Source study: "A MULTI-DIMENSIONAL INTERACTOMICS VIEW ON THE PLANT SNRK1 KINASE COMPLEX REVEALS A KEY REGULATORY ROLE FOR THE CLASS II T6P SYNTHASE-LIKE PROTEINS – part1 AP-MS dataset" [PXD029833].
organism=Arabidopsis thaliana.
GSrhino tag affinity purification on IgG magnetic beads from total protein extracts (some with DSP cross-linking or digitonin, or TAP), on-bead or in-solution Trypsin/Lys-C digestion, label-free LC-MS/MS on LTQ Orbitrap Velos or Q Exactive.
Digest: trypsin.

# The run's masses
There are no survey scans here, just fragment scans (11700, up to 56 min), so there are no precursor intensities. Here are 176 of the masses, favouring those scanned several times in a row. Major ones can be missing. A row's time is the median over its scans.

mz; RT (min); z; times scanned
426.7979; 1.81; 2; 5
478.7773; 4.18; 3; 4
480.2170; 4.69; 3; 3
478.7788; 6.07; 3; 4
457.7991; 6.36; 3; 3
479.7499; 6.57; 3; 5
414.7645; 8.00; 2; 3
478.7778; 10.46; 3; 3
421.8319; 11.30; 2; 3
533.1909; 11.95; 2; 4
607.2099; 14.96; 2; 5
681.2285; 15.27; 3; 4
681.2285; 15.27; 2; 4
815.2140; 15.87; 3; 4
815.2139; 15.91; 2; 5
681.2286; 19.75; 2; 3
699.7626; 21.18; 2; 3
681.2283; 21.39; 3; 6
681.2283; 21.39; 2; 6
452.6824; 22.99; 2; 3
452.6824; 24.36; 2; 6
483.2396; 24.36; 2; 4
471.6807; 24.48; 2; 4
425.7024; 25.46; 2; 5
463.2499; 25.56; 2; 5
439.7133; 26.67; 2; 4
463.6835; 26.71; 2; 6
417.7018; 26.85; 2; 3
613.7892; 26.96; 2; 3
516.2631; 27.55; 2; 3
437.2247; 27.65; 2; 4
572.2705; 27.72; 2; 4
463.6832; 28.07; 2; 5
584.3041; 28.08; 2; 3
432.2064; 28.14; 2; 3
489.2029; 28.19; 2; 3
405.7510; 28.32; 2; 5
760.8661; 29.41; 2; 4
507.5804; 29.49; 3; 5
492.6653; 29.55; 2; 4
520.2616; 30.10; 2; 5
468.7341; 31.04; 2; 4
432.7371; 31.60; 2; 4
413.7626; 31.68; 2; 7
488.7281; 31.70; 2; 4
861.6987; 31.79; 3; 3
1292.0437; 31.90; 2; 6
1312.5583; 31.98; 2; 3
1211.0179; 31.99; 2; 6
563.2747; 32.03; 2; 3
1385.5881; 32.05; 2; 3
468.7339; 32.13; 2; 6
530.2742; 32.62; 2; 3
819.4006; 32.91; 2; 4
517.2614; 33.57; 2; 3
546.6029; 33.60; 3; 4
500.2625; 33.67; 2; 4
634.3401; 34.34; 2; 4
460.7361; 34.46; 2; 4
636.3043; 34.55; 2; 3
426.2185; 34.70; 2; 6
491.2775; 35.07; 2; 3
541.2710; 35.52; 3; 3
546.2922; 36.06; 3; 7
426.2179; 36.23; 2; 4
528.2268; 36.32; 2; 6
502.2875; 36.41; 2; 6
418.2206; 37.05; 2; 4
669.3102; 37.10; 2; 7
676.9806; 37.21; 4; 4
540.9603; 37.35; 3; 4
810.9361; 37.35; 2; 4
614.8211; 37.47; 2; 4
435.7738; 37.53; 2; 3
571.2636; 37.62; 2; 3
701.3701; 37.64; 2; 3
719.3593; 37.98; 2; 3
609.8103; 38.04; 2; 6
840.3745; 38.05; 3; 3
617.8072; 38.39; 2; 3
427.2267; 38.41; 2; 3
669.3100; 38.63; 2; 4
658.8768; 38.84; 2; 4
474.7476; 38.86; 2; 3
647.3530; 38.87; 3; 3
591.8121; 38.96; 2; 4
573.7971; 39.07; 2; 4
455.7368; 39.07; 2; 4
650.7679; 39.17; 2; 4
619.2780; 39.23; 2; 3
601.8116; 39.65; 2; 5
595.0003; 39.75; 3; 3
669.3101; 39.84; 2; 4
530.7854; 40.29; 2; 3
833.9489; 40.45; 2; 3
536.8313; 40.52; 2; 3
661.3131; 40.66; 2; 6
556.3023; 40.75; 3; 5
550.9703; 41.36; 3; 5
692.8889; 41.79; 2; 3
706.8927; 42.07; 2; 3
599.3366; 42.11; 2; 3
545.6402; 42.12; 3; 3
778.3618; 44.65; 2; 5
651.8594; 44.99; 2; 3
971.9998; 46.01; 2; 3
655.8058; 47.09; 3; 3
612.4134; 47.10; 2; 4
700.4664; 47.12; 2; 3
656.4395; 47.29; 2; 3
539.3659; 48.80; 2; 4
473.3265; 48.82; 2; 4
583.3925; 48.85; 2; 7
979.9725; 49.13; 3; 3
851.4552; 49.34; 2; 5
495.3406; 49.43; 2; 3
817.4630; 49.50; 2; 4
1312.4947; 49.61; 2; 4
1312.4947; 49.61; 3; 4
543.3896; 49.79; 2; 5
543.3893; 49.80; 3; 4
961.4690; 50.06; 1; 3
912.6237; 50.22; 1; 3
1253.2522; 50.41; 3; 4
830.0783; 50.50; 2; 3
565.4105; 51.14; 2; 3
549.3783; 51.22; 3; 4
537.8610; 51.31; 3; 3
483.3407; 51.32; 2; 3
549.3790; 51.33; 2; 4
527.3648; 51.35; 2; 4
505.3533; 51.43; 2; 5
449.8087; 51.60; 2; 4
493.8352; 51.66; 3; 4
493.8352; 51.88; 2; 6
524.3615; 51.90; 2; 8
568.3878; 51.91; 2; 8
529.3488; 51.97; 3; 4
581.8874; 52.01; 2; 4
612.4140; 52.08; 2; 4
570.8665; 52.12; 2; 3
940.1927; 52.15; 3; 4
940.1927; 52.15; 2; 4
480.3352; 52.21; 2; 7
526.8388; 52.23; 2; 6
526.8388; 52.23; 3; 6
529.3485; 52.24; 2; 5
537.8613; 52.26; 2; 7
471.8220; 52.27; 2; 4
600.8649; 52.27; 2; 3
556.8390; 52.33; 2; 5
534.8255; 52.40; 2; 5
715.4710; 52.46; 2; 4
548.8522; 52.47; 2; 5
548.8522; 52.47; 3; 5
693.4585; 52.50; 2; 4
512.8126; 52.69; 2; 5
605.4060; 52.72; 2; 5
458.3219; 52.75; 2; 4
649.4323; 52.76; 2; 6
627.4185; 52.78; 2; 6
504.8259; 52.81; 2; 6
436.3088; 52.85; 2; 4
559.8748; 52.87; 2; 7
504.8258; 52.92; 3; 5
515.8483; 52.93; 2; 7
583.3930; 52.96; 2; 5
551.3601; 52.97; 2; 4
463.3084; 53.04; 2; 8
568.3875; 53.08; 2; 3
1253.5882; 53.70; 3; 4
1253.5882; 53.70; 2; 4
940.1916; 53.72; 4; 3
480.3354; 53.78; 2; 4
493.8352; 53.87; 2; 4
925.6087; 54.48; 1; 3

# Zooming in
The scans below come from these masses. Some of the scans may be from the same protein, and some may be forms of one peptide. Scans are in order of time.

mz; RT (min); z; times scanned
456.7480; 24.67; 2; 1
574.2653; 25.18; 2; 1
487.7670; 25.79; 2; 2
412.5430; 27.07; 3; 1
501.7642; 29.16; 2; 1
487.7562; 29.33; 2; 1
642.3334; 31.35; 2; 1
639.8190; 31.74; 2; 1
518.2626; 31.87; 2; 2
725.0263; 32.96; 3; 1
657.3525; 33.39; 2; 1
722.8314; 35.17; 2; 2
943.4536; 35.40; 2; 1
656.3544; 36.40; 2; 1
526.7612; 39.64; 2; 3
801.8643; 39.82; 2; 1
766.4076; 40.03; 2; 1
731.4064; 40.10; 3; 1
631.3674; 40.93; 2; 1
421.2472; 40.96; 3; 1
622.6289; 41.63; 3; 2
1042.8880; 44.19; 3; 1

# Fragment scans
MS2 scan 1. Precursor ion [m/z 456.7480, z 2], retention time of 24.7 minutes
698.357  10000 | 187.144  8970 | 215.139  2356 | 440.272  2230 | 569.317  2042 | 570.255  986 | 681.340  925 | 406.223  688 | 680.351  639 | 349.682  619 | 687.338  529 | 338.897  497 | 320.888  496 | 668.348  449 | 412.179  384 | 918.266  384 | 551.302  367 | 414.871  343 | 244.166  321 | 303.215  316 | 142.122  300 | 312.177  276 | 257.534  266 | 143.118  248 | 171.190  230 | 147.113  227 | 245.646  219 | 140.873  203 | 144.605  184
Putative IDs:
#1 TLEEHRK - very high, 99%
Peak assignments: {"698.357": "y5", "187.144": "a2", "215.139": "b2", "440.272": "y3", "569.317": "y4", "681.340": "y5-NH3", "406.223": "y6^2+", "680.351": "y5-H2O", "349.682": "y5^2+", "551.302": "y4-H2O", "303.215": "y2", "147.113": "y1"}

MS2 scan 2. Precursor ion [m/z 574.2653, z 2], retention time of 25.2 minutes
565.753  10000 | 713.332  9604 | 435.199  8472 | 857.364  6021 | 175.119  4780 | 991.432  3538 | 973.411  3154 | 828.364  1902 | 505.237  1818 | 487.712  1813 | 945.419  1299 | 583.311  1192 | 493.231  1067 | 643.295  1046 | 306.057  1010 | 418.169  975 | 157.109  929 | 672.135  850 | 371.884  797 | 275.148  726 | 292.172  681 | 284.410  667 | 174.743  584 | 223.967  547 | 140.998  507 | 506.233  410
Putative IDs:
#1 RYDAHSGGER - very high, 99%
Peak assignments: {"565.753": "precursor-NH3^2+", "713.332": "y7", "435.199": "b3", "175.119": "y1", "991.432": "y9", "973.411": "b9", "828.364": "y8", "505.237": "y5", "945.419": "a9", "643.295": "b5", "418.169": "b3-NH3", "157.109": "y1-H2O", "292.172": "a2", "506.233": "b4"}

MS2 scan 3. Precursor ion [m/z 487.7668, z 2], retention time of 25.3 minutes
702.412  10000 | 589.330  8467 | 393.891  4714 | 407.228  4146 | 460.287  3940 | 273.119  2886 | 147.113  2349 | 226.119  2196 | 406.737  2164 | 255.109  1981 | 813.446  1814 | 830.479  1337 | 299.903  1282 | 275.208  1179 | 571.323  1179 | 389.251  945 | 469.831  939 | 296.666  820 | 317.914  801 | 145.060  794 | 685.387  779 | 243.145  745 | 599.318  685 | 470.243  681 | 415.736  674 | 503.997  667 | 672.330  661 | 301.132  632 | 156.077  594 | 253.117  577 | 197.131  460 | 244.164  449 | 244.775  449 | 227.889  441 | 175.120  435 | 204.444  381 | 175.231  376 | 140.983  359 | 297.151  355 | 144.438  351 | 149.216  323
Putative IDs:
#1 GSQLEANKK - very high, 99%
Peak assignments: {"702.412": "y6", "589.330": "y5", "407.228": "y7-NH3^2+", "460.287": "y4", "273.119": "b3", "147.113": "y1", "406.737": "y7-H2O^2+", "255.109": "b3-H2O", "813.446": "y7-NH3", "830.479": "y7", "275.208": "y2", "571.323": "y5-H2O", "389.251": "y3", "145.060": "b2", "685.387": "y6-NH3", "243.145": "int(NK)", "415.736": "y7^2+"}

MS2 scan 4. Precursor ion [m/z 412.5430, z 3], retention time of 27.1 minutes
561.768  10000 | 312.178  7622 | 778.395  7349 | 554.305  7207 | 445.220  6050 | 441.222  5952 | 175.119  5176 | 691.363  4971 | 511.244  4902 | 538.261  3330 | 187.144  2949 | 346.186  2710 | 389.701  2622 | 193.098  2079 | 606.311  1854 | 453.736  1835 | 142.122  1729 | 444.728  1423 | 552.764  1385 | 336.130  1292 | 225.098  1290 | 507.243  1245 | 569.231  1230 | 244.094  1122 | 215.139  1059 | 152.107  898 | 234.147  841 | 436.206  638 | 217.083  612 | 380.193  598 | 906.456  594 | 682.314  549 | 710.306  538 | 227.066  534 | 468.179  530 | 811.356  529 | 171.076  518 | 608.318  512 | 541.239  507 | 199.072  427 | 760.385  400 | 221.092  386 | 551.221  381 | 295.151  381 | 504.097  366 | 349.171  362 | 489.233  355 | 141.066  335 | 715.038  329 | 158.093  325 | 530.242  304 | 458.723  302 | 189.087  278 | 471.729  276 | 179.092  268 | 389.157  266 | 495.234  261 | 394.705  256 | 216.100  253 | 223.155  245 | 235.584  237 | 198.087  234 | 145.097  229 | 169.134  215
Putative IDs:
#1 LTDQSHIEHR - very high, 99%
Peak assignments: {"561.768": "y9^2+", "312.178": "y2", "778.395": "y6", "554.305": "y4", "445.220": "y7-NH3^2+", "441.222": "y3", "175.119": "y1", "691.363": "y5", "511.244": "y8^2+", "187.144": "a2", "346.186": "y5^2+", "389.701": "y6^2+", "444.728": "y7-H2O^2+", "552.764": "y9-H2O^2+", "225.098": "int(SH)", "244.094": "int(DQ)", "215.139": "b2", "217.083": "int(TD)", "380.193": "int(HIE)", "906.456": "y7", "682.314": "b6", "199.072": "int(TD-H2O)", "760.385": "y6-H2O", "295.151": "y2-NH3", "158.093": "y1-NH3", "189.087": "int(TD-CO)", "216.100": "int(QS)", "198.087": "int(QS-H2O)"}

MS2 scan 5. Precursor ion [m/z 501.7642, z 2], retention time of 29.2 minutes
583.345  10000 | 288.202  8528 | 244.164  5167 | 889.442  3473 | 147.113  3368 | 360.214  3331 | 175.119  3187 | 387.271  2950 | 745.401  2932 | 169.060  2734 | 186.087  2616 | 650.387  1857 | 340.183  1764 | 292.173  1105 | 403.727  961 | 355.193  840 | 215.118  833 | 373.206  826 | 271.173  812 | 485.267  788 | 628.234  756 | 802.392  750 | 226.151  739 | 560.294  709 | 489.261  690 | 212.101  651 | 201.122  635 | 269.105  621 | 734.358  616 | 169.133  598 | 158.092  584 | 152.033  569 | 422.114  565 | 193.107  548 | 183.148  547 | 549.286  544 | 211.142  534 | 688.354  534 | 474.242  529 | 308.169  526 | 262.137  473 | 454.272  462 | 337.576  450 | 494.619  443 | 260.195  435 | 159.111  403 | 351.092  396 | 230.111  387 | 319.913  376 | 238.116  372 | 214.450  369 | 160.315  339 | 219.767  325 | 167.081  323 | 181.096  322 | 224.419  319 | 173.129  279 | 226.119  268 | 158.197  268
Putative IDs:
#1 ISNQADNLK - high, 90%
Peak assignments: {"889.442": "y8", "147.113": "y1", "802.392": "y7", "560.294": "y5", "489.261": "y4", "201.122": "b2", "688.354": "y6", "260.195": "y2", "173.129": "a2"}

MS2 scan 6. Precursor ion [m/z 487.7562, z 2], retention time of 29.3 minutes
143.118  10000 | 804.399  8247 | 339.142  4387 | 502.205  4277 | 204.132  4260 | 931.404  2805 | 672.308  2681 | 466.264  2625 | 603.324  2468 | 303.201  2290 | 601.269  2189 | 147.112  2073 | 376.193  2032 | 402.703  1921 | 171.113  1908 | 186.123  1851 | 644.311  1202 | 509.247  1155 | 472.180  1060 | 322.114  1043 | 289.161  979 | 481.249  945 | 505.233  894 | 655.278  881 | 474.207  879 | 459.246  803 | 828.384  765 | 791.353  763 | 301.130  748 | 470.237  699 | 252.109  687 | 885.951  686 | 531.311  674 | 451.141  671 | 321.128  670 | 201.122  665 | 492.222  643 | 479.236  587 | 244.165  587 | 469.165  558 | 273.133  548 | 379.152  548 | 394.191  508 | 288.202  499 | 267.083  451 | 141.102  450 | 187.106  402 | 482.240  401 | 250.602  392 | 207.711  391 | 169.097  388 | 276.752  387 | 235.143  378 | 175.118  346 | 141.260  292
Putative IDs:
#1 GLSNHYVGK - very high, 99%
Peak assignments: {"143.118": "a2", "804.399": "y7", "339.142": "int(SNH)", "502.205": "int(SNHY)", "204.132": "y2", "672.308": "b6", "466.264": "y4", "603.324": "y5", "303.201": "y3", "147.112": "y1", "402.703": "y7^2+", "171.113": "b2", "186.123": "y2-H2O", "644.311": "a6", "509.247": "b5", "481.249": "a5", "655.278": "b6-NH3", "459.246": "y8^2+", "301.130": "int(HY)", "252.109": "int(NH)", "321.128": "int(SNH-H2O)", "201.122": "int(LS)", "492.222": "b5-NH3", "273.133": "int(HY-CO)", "394.191": "y7-NH3^2+", "187.106": "y2-NH3"}

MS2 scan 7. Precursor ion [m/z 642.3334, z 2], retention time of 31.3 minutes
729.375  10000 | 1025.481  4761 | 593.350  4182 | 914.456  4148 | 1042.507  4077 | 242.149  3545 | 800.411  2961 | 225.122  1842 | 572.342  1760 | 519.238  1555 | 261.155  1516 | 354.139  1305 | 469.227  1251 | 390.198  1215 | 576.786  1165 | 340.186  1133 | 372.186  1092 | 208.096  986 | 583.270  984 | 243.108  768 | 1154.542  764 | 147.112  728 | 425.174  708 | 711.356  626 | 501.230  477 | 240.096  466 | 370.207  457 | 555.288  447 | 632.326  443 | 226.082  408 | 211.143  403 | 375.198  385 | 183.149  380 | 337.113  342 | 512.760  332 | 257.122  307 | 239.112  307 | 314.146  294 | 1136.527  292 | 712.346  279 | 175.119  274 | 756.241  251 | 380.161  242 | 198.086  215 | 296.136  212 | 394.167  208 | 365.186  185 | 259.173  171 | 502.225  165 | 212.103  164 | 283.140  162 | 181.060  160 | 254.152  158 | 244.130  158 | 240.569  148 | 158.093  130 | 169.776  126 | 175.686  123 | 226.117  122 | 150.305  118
Putative IDs:
#1 LQQNAPLEENK - very high, 99%
Peak assignments: {"729.375": "y6", "1025.481": "y9-NH3", "914.456": "y8", "1042.507": "y9", "242.149": "b2", "800.411": "y7", "225.122": "b2-NH3", "519.238": "y4", "261.155": "y2", "469.227": "int(PLEE)", "390.198": "y3", "576.786": "y10-H2O^2+", "340.186": "int(PLE)", "372.186": "y3-H2O", "583.270": "int(PLEEN)", "243.108": "int(QN)", "147.112": "y1", "501.230": "y4-H2O", "370.207": "b3", "555.288": "b5", "632.326": "y5", "211.143": "int(PL)", "183.149": "int(PL-CO)", "257.122": "int(QQ)", "314.146": "int(QNA)", "712.346": "y6-NH3", "283.140": "int(NAP)", "244.130": "y2-NH3"}

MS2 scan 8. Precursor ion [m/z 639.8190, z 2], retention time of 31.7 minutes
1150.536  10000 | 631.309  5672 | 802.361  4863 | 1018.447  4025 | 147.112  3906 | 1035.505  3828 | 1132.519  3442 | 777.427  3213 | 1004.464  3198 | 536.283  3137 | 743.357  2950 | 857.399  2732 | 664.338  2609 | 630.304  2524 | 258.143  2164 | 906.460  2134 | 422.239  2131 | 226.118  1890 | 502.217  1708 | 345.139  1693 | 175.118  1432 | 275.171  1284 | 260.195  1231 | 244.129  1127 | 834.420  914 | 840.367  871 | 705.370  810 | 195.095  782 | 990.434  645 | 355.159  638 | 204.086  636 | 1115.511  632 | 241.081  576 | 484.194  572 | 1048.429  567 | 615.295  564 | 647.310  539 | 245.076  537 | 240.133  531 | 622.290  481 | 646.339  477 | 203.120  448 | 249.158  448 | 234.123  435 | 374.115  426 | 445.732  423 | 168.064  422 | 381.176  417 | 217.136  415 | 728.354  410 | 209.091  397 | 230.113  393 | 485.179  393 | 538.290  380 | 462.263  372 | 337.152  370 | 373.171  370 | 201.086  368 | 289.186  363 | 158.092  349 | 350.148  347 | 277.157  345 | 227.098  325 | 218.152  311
Putative IDs:
#1 KDEELQNFQK - very high, 99%
Peak assignments: {"1150.536": "y9", "631.309": "precursor-NH3^2+", "147.112": "y1", "1035.505": "y8", "1132.519": "b9", "777.427": "y6", "1004.464": "b8", "536.283": "y4", "743.357": "b6", "857.399": "b7", "664.338": "y5", "258.143": "y2-NH3", "906.460": "y7", "422.239": "y3", "226.118": "b2-H2O", "502.217": "b4", "275.171": "y2", "244.129": "b2", "840.367": "b7-NH3", "355.159": "b3-H2O", "1115.511": "b9-NH3", "484.194": "b4-H2O", "615.295": "b5", "647.310": "y5-NH3", "245.076": "int(DE)", "485.179": "b4-NH3", "373.171": "b3", "227.098": "b2-NH3"}

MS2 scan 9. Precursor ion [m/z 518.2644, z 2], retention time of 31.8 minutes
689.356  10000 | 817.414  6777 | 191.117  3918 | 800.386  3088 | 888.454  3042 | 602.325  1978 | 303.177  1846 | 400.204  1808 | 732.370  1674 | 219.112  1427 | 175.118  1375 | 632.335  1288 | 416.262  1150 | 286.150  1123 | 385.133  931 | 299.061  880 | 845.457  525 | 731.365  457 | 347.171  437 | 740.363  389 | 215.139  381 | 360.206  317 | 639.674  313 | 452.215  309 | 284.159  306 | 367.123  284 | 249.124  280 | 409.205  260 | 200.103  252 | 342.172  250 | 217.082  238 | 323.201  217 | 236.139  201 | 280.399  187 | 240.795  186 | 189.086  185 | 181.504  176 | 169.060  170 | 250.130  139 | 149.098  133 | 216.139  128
Putative IDs:
#1 FAQGDTLQR - very high, 99%
Peak assignments: {"689.356": "y6", "817.414": "y7", "191.117": "a2", "800.386": "y7-NH3", "888.454": "y8", "303.177": "y2", "400.204": "y7-H2O^2+", "219.112": "b2", "175.118": "y1", "632.335": "y5", "416.262": "y3", "286.150": "y2-NH3", "347.171": "b3", "215.139": "int(TL)", "200.103": "int(AQ)", "217.082": "int(DT)", "189.086": "int(DT-CO)"}

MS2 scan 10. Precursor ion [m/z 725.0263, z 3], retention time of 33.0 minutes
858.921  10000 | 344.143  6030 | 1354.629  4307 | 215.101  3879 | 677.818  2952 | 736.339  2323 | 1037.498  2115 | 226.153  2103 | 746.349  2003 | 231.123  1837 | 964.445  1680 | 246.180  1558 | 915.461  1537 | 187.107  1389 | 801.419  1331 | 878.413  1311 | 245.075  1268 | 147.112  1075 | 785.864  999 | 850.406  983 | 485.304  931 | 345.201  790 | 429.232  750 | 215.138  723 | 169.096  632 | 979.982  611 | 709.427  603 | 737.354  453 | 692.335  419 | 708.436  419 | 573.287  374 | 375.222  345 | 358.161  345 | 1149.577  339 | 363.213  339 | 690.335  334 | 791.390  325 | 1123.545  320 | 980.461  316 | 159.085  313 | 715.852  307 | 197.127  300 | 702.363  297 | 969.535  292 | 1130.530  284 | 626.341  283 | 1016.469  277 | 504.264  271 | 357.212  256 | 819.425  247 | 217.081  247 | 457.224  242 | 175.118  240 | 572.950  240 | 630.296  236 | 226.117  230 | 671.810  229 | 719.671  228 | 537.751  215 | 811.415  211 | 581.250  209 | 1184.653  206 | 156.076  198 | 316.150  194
Putative IDs:
#1 VDEIPKHPQNHSTWEEVK - very high, 99%
Peak assignments: {"858.921": "y14^2+", "344.143": "b3", "1354.629": "y11", "215.101": "b2", "677.818": "y11^2+", "1037.498": "y17^2+", "226.153": "int(PK)", "746.349": "y12^2+", "964.445": "b16^2+", "246.180": "y2", "915.461": "y15^2+", "187.107": "a2", "801.419": "b7-H2O", "878.413": "y7", "245.075": "int(DE)", "147.112": "y1", "850.406": "y14-NH3^2+", "429.232": "a4", "979.982": "y16^2+", "375.222": "y3", "358.161": "int(DEI)", "363.213": "int(PKH)", "690.335": "y5", "791.390": "y6", "702.363": "int(PKHPQN)", "504.264": "y4", "357.212": "y3-H2O", "819.425": "b7", "217.081": "int(DE-CO)", "457.224": "b4", "226.117": "int(PQ)", "316.150": "a3"}

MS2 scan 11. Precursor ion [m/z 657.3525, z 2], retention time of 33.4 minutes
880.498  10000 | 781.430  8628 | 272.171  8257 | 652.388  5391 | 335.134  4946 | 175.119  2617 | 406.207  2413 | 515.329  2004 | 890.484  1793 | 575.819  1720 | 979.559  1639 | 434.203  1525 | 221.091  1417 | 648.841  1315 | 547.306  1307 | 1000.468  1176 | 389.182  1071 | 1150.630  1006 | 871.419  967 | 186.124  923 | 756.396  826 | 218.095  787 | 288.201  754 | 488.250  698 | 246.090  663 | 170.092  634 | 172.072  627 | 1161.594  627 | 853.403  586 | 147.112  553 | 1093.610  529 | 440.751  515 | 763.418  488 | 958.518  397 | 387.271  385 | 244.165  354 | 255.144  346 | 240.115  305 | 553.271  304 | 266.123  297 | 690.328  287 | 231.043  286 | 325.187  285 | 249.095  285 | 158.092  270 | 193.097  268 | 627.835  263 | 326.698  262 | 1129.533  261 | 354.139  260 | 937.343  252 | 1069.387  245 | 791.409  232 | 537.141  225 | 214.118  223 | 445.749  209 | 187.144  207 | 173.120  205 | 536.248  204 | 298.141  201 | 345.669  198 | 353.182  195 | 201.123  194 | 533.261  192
Putative IDs:
#1 YGNVVEHQVIR - very high, 99%
Peak assignments: {"880.498": "y7", "781.430": "y6", "652.388": "y5", "335.134": "b3", "175.119": "y1", "406.207": "a4", "515.329": "y4", "575.819": "y10^2+", "979.559": "y8", "434.203": "b4", "221.091": "b2", "648.841": "precursor-NH3^2+", "547.306": "y9^2+", "1150.630": "y10", "186.124": "int(NV-CO)", "288.201": "y2", "172.072": "int(GN)", "1093.610": "y9", "440.751": "y7^2+", "763.418": "y6-H2O", "387.271": "y3", "266.123": "int(HQ)", "158.092": "y1-NH3", "193.097": "a2", "326.698": "y5^2+", "214.118": "int(NV)"}

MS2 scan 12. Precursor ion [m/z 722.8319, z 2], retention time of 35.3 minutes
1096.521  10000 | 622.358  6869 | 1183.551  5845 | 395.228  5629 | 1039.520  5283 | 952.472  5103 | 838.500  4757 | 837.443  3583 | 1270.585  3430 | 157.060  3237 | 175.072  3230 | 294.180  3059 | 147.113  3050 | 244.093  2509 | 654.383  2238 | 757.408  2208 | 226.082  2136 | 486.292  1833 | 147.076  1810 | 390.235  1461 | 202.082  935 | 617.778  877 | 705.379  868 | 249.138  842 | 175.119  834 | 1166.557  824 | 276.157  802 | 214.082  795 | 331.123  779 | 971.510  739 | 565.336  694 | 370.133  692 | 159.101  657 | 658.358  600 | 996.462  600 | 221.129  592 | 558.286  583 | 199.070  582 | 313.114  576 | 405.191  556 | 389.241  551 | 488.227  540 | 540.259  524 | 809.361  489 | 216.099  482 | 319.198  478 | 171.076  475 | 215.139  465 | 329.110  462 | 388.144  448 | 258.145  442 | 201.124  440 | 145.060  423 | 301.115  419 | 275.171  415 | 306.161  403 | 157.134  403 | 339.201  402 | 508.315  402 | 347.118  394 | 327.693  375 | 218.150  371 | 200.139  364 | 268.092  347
Putative IDs:
#1 SSSSGSDNTGGITFK - very high, 99%
Peak assignments: {"1096.521": "y11", "622.358": "y6", "1183.551": "y12", "395.228": "y3", "1039.520": "y10", "952.472": "y9", "837.443": "y8", "1270.585": "y13", "157.060": "b2-H2O", "175.072": "b2", "294.180": "y2", "147.113": "y1", "244.093": "b3-H2O", "147.076": "a2", "705.379": "y7-H2O", "331.123": "b4-H2O", "565.336": "y5", "540.259": "y11-NH3^2+", "216.099": "int(NT)", "215.139": "int(IT)", "388.144": "b5-H2O", "145.060": "int(SG)", "508.315": "y4", "347.118": "int(SGSD)"}

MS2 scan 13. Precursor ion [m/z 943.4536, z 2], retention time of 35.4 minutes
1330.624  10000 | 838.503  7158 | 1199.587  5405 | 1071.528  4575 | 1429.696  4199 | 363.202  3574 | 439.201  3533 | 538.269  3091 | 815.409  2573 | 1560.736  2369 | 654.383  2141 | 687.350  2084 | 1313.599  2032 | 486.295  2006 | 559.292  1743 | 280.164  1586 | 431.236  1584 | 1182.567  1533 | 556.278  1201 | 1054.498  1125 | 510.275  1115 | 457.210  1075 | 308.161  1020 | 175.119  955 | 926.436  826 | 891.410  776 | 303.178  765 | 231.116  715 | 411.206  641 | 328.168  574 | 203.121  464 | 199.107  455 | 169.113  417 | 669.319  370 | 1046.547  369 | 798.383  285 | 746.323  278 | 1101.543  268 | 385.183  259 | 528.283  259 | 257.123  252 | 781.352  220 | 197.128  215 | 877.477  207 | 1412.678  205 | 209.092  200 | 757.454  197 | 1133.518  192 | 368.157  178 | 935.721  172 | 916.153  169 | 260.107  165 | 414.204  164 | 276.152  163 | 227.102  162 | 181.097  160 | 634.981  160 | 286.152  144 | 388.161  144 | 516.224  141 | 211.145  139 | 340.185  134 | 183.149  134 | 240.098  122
Putative IDs:
#1 EPVMVMQQQQQQQQR - very high, 99%
Peak assignments: {"1330.624": "y10", "1199.587": "y9", "1071.528": "y8", "1429.696": "y11", "439.201": "b4-H2O", "538.269": "b5-H2O", "815.409": "y6", "1560.736": "y12", "687.350": "y5", "1313.599": "y10-NH3", "559.292": "y4", "431.236": "y3", "1182.567": "y9-NH3", "556.278": "b5", "1054.498": "y8-NH3", "457.210": "b4", "308.161": "b3-H2O", "175.119": "y1", "926.436": "y7-NH3", "303.178": "y2", "231.116": "int(VM)", "328.168": "int(PVM)", "203.121": "int(VM-CO)", "199.107": "a2", "798.383": "y6-NH3", "385.183": "int(QQQ)", "528.283": "a5", "257.123": "int(QQ)", "197.128": "int(PV)", "1412.678": "y11-NH3", "209.092": "b2-H2O", "260.107": "int(MQ)", "414.204": "y3-NH3", "227.102": "b2", "286.152": "y2-NH3", "388.161": "int(MQQ)", "516.224": "int(MQQQ)"}

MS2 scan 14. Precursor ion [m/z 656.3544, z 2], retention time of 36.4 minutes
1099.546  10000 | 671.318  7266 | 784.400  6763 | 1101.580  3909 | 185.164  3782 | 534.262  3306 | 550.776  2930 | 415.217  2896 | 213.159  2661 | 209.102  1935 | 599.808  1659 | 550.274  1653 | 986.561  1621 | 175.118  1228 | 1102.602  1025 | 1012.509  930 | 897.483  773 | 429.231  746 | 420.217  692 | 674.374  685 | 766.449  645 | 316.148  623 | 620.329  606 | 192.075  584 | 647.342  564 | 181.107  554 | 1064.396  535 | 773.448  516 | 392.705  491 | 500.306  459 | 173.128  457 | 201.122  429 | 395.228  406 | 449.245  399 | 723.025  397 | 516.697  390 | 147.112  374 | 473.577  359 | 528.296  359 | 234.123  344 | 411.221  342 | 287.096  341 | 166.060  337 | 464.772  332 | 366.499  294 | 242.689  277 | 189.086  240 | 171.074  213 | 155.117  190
Putative IDs:
#1 LVSDILHNSSAR - moderate, 80%
#2 LVSDIIHNSSAR - very low, 15%
Leucine and isoleucine cannot be told apart here.
Peak assignments under the best match: {"1099.546": "y10", "671.318": "y6", "784.400": "y7", "185.164": "a2", "534.262": "y5", "415.217": "b4", "213.159": "b2", "599.808": "y11^2+", "550.274": "y10^2+", "175.118": "y1", "1012.509": "y9", "897.483": "y8", "429.231": "int(SDIL)", "420.217": "y4", "316.148": "int(SDI)", "647.342": "precursor-H2O^2+", "392.705": "y7^2+", "500.306": "a5", "449.245": "y8^2+", "528.296": "b5"}

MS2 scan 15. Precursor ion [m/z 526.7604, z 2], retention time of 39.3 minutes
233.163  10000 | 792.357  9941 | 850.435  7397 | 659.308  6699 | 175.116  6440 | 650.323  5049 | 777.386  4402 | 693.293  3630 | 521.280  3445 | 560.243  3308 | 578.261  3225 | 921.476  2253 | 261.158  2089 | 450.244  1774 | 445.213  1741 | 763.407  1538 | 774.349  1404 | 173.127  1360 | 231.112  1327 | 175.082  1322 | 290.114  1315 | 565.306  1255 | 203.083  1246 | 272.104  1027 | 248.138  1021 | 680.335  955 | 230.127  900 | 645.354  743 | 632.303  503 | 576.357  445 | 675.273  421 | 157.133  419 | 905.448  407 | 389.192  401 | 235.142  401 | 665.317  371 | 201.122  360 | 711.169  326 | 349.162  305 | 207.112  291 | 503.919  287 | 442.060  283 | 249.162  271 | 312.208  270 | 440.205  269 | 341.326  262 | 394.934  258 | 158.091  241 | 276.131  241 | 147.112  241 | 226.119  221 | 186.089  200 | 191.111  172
Putative IDs: unassigned

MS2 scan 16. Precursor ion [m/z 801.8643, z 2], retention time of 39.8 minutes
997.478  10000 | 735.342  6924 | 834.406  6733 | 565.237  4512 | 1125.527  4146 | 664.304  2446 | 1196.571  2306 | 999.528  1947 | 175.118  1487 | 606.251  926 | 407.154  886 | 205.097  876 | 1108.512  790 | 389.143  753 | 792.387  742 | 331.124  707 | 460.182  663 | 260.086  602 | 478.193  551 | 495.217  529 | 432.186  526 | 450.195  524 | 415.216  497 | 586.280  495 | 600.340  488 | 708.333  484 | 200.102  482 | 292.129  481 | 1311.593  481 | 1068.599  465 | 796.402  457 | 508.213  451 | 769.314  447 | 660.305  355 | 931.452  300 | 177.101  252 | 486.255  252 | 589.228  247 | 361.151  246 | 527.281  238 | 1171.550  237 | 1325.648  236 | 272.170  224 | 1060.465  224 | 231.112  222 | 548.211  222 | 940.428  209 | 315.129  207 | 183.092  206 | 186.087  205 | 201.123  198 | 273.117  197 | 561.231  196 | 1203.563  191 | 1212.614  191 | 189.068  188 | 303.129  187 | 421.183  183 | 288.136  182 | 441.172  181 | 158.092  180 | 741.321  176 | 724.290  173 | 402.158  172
Putative IDs:
#1 FGSDAQYVAVGSMDR - very high, 99%
Peak assignments: {"997.478": "y9", "735.342": "y7", "834.406": "y8", "565.237": "y5", "1125.527": "y10", "664.304": "y6", "1196.571": "y11", "175.118": "y1", "606.251": "b6", "407.154": "b4", "205.097": "b2", "1108.512": "y10-NH3", "389.143": "b4-H2O", "331.124": "int(GSDA)", "460.182": "b5-H2O", "260.086": "int(GSD)", "478.193": "b5", "450.195": "a5", "200.102": "int(AQ)", "292.129": "b3", "1311.593": "y12", "508.213": "y4", "769.314": "b7", "177.101": "a2", "589.228": "b6-NH3", "548.211": "y5-NH3", "315.129": "int(DAQ)", "273.117": "y2-NH3", "421.183": "y3", "158.092": "y1-NH3", "741.321": "a7", "402.158": "int(SDAQ)"}

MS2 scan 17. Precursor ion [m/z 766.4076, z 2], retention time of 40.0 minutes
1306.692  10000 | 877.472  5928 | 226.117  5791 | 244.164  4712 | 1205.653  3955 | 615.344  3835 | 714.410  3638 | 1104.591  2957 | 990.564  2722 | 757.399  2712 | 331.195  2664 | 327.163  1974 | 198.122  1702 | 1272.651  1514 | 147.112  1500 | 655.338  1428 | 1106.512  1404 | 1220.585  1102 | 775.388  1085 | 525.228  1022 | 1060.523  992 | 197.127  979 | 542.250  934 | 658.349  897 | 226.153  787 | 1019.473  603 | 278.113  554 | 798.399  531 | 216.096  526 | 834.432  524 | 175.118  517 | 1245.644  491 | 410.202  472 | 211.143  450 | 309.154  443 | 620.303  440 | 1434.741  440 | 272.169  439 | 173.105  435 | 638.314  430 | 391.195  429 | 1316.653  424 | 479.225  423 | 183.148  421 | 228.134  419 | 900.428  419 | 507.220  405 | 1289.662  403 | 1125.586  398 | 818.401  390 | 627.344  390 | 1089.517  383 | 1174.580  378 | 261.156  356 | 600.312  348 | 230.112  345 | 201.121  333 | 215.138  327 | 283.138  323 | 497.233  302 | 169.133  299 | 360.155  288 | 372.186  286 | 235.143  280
Putative IDs:
#1 PQTTNLYVGNLSPK - very high, 99%
Peak assignments: {"1306.692": "y12", "877.472": "y8", "226.117": "b2", "244.164": "y2", "1205.653": "y11", "615.344": "y6", "714.410": "y7", "1104.591": "y10", "990.564": "y9", "757.399": "precursor-H2O^2+", "331.195": "y3", "327.163": "b3", "198.122": "a2", "147.112": "y1", "655.338": "b6", "525.228": "b5-NH3", "542.250": "b5", "226.153": "y2-H2O", "216.096": "int(TN)", "410.202": "b4-H2O", "309.154": "b3-H2O", "1434.741": "y13", "638.314": "b6-NH3", "391.195": "int(NLY)", "228.134": "int(NL)", "900.428": "b8-NH3", "1289.662": "y12-NH3", "818.401": "b7", "627.344": "a6", "230.112": "int(QT)", "201.121": "int(LS)", "372.186": "int(GNLS)"}

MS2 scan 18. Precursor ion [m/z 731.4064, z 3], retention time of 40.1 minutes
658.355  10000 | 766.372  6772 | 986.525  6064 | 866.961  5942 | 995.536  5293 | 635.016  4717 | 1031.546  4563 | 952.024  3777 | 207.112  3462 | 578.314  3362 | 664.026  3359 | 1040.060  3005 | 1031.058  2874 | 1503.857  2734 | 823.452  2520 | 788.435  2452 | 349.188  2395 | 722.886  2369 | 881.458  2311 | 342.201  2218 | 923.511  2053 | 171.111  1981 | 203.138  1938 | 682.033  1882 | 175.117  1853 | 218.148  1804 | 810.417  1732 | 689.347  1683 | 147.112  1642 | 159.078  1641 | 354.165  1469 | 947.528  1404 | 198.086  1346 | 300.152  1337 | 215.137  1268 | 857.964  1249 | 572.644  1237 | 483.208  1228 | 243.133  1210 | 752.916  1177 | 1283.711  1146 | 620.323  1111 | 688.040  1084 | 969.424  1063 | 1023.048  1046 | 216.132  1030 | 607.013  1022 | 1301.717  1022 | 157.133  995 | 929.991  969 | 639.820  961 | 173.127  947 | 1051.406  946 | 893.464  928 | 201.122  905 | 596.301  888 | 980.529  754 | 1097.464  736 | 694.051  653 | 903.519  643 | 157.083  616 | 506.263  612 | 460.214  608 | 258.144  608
Putative IDs: no peptide assigned

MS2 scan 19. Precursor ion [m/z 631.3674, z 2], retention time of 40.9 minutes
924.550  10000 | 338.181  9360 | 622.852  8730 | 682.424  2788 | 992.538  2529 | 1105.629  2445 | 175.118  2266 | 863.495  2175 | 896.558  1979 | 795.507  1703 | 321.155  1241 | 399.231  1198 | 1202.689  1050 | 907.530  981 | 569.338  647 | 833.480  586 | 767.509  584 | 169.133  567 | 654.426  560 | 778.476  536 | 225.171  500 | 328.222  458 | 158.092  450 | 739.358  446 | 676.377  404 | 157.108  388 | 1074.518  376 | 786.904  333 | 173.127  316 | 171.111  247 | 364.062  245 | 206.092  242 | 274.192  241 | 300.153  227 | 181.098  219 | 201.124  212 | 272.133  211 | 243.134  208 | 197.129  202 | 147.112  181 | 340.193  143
Putative IDs:
#1 RIEVALIEYR - very high, 99%
Peak assignments: {"924.550": "b8", "338.181": "y2", "622.852": "precursor-NH3^2+", "682.424": "b6", "992.538": "y8", "1105.629": "y9", "175.118": "y1", "863.495": "y7", "896.558": "a8", "795.507": "b7", "321.155": "y2-NH3", "399.231": "b3", "907.530": "b8-NH3", "569.338": "b5", "767.509": "a7", "654.426": "a6", "778.476": "b7-NH3", "158.092": "y1-NH3", "157.108": "y1-H2O", "171.111": "int(VA)", "300.153": "int(EVA)", "243.134": "int(IE)"}

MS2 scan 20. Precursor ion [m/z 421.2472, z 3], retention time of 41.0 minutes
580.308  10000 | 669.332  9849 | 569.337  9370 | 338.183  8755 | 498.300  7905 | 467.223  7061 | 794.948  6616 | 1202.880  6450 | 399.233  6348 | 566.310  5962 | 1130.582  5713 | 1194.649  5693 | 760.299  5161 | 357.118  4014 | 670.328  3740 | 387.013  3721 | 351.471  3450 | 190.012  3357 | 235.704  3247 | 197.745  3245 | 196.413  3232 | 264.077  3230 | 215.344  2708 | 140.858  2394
Same neutral mass as scan 19, at another charge and at about the same time. Shared peaks include scan 19's b3, b5 and y2.
Putative IDs:
#1 RIEVALIEYR - very high, 99%
Peak assignments: {"580.308": "y4", "569.337": "b5", "338.183": "y2", "498.300": "b4", "467.223": "y3", "399.233": "b3"}

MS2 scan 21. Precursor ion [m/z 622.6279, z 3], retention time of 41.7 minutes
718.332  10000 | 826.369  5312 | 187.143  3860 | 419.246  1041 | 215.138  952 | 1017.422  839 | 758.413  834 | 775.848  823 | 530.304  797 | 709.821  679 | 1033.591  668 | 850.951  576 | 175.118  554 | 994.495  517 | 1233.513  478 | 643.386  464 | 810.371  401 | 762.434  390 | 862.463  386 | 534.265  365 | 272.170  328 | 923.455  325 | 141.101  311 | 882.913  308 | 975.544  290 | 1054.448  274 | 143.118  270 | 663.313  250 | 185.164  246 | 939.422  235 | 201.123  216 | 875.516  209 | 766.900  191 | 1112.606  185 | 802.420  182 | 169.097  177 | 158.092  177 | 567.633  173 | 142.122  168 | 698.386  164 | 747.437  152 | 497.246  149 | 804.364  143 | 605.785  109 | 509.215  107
Putative IDs:
#1 TLTDPQRDEFEDMLR - very high, 99%
Peak assignments: {"718.332": "y11^2+", "826.369": "y13^2+", "187.143": "a2", "419.246": "y3", "215.138": "b2", "775.848": "y12^2+", "709.821": "y11-NH3^2+", "175.118": "y1", "810.371": "y6", "534.265": "y4", "882.913": "y14^2+", "1054.448": "y8", "663.313": "y5", "939.422": "y7", "158.092": "y1-NH3", "497.246": "int(DPQR)"}

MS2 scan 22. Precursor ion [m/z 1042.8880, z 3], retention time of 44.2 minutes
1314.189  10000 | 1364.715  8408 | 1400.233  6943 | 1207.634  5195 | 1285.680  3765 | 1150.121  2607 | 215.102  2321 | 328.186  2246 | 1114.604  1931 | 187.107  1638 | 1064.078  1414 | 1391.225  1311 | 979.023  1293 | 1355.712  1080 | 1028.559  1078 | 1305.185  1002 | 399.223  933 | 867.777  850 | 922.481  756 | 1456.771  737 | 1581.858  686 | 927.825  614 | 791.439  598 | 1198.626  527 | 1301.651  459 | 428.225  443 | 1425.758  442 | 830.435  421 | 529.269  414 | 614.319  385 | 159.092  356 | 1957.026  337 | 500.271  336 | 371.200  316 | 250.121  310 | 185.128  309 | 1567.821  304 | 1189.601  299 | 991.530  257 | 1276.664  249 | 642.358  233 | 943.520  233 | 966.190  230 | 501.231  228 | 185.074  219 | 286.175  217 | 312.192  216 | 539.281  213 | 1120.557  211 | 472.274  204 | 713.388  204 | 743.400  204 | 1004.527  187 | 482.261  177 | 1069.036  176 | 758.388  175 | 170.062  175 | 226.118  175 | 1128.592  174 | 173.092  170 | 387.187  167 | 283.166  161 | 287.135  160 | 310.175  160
Putative IDs:
#1 DVIATGGVDATAVLFDRPSGQILSTLTGHSK - very high, 99%
Peak assignments: {"1314.189": "y26^2+", "1364.715": "y27^2+", "1400.233": "y28^2+", "1207.634": "y23^2+", "1285.680": "y25^2+", "1150.121": "y22^2+", "215.102": "b2", "328.186": "b3", "1114.604": "y21^2+", "187.107": "a2", "1064.078": "y20^2+", "1391.225": "y28-H2O^2+", "979.023": "y18^2+", "1355.712": "y27-H2O^2+", "1028.559": "y19^2+", "1305.185": "y26-H2O^2+", "399.223": "b4", "922.481": "y17^2+", "1456.771": "y29^2+", "1581.858": "y15", "791.439": "y15^2+", "1198.626": "y23-H2O^2+", "428.225": "y4", "1425.758": "y14", "830.435": "y8", "529.269": "y5", "614.319": "b7", "500.271": "b5", "371.200": "y3", "185.128": "int(IA)", "1276.664": "y25-H2O^2+", "642.358": "y6", "943.520": "y9", "286.175": "int(IAT)", "539.281": "b6-H2O", "472.274": "a5", "713.388": "b8", "743.400": "y7", "482.261": "b5-H2O", "173.092": "int(AT)", "387.187": "int(VDAT)", "287.135": "int(ATGG)", "310.175": "b3-H2O"}

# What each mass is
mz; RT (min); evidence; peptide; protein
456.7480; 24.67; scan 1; TLEEHRK; AT5g04600/T32M21_200 (Q9LZ65)
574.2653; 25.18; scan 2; RYDAHSGGER; RPT2A
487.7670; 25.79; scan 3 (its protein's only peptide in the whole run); GSQLEANKK; At2g23090 (rests on one peptide)
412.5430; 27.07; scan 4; LTDQSHIEHR; DJ1B
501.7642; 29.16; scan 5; ISNQADNLK; KIN14J
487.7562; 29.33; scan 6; GLSNHYVGK; O3L6
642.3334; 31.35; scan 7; LQQNAPLEENK; hypothetical protein (A0A178U7T2)
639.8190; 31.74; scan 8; KDEELQNFQK; KIN14J
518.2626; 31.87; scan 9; FAQGDTLQR; RRC1 (or a close relative)
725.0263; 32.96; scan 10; VDEIPKHPQNHSTWEEVK; RRC1
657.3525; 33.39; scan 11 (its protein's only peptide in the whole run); YGNVVEHQVIR; RRM domain-containing protein (A0A178VK17) (rests on one peptide)
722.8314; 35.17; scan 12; SSSSGSDNTGGITFK; RRC1
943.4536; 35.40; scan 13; EPVMVMQQQQQQQQR; hypothetical protein (A0A178U7T2)
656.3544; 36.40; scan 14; LVSDILHNSSAR (I or L uncertain); RRC1 (or a close relative)
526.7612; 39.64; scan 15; unknown; -
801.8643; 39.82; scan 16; FGSDAQYVAVGSMDR; PRP19B
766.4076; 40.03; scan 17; PQTTNLYVGNLSPK; RRC1
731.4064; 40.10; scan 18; unknown; -
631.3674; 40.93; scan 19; RIEVALIEYR; RRC1
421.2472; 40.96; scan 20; RIEVALIEYR; RRC1
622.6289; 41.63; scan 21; TLTDPQRDEFEDMLR; RRC1
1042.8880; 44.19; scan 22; DVIATGGVDATAVLFDRPSGQILSTLTGHSK; PRP19B

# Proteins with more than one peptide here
- Scans 5 and 8: 2 peptides of Kinesin-like protein KIN-14J (KIN14J, B3H6Z8). These scans cover residues 247-255 and 831-840 of its 1071 residues.
- Scans 7 and 13: 2 peptides of hypothetical protein (At5g12120, A0A178U7T2). These scans cover residues 346-356 and 392-406 of its 619 residues.
- Scans 9, 10, 12, 14, 17, 19, 20 and 21: 7 peptides of Protein RRC1 (RRC1, Q9C5J3). These scans cover residues 176-189, 379-387, 436-450, 500-511, 676-693, 757-771 and 801-810 of its 946 residues. 2 of the peptides could also come from a close relative.
- Scans 16 and 22: 2 peptides of Pre-mRNA-processing factor 19 homolog 2 (PRP19B, O22785). These scans cover residues 235-265 and 488-502 of its 525 residues.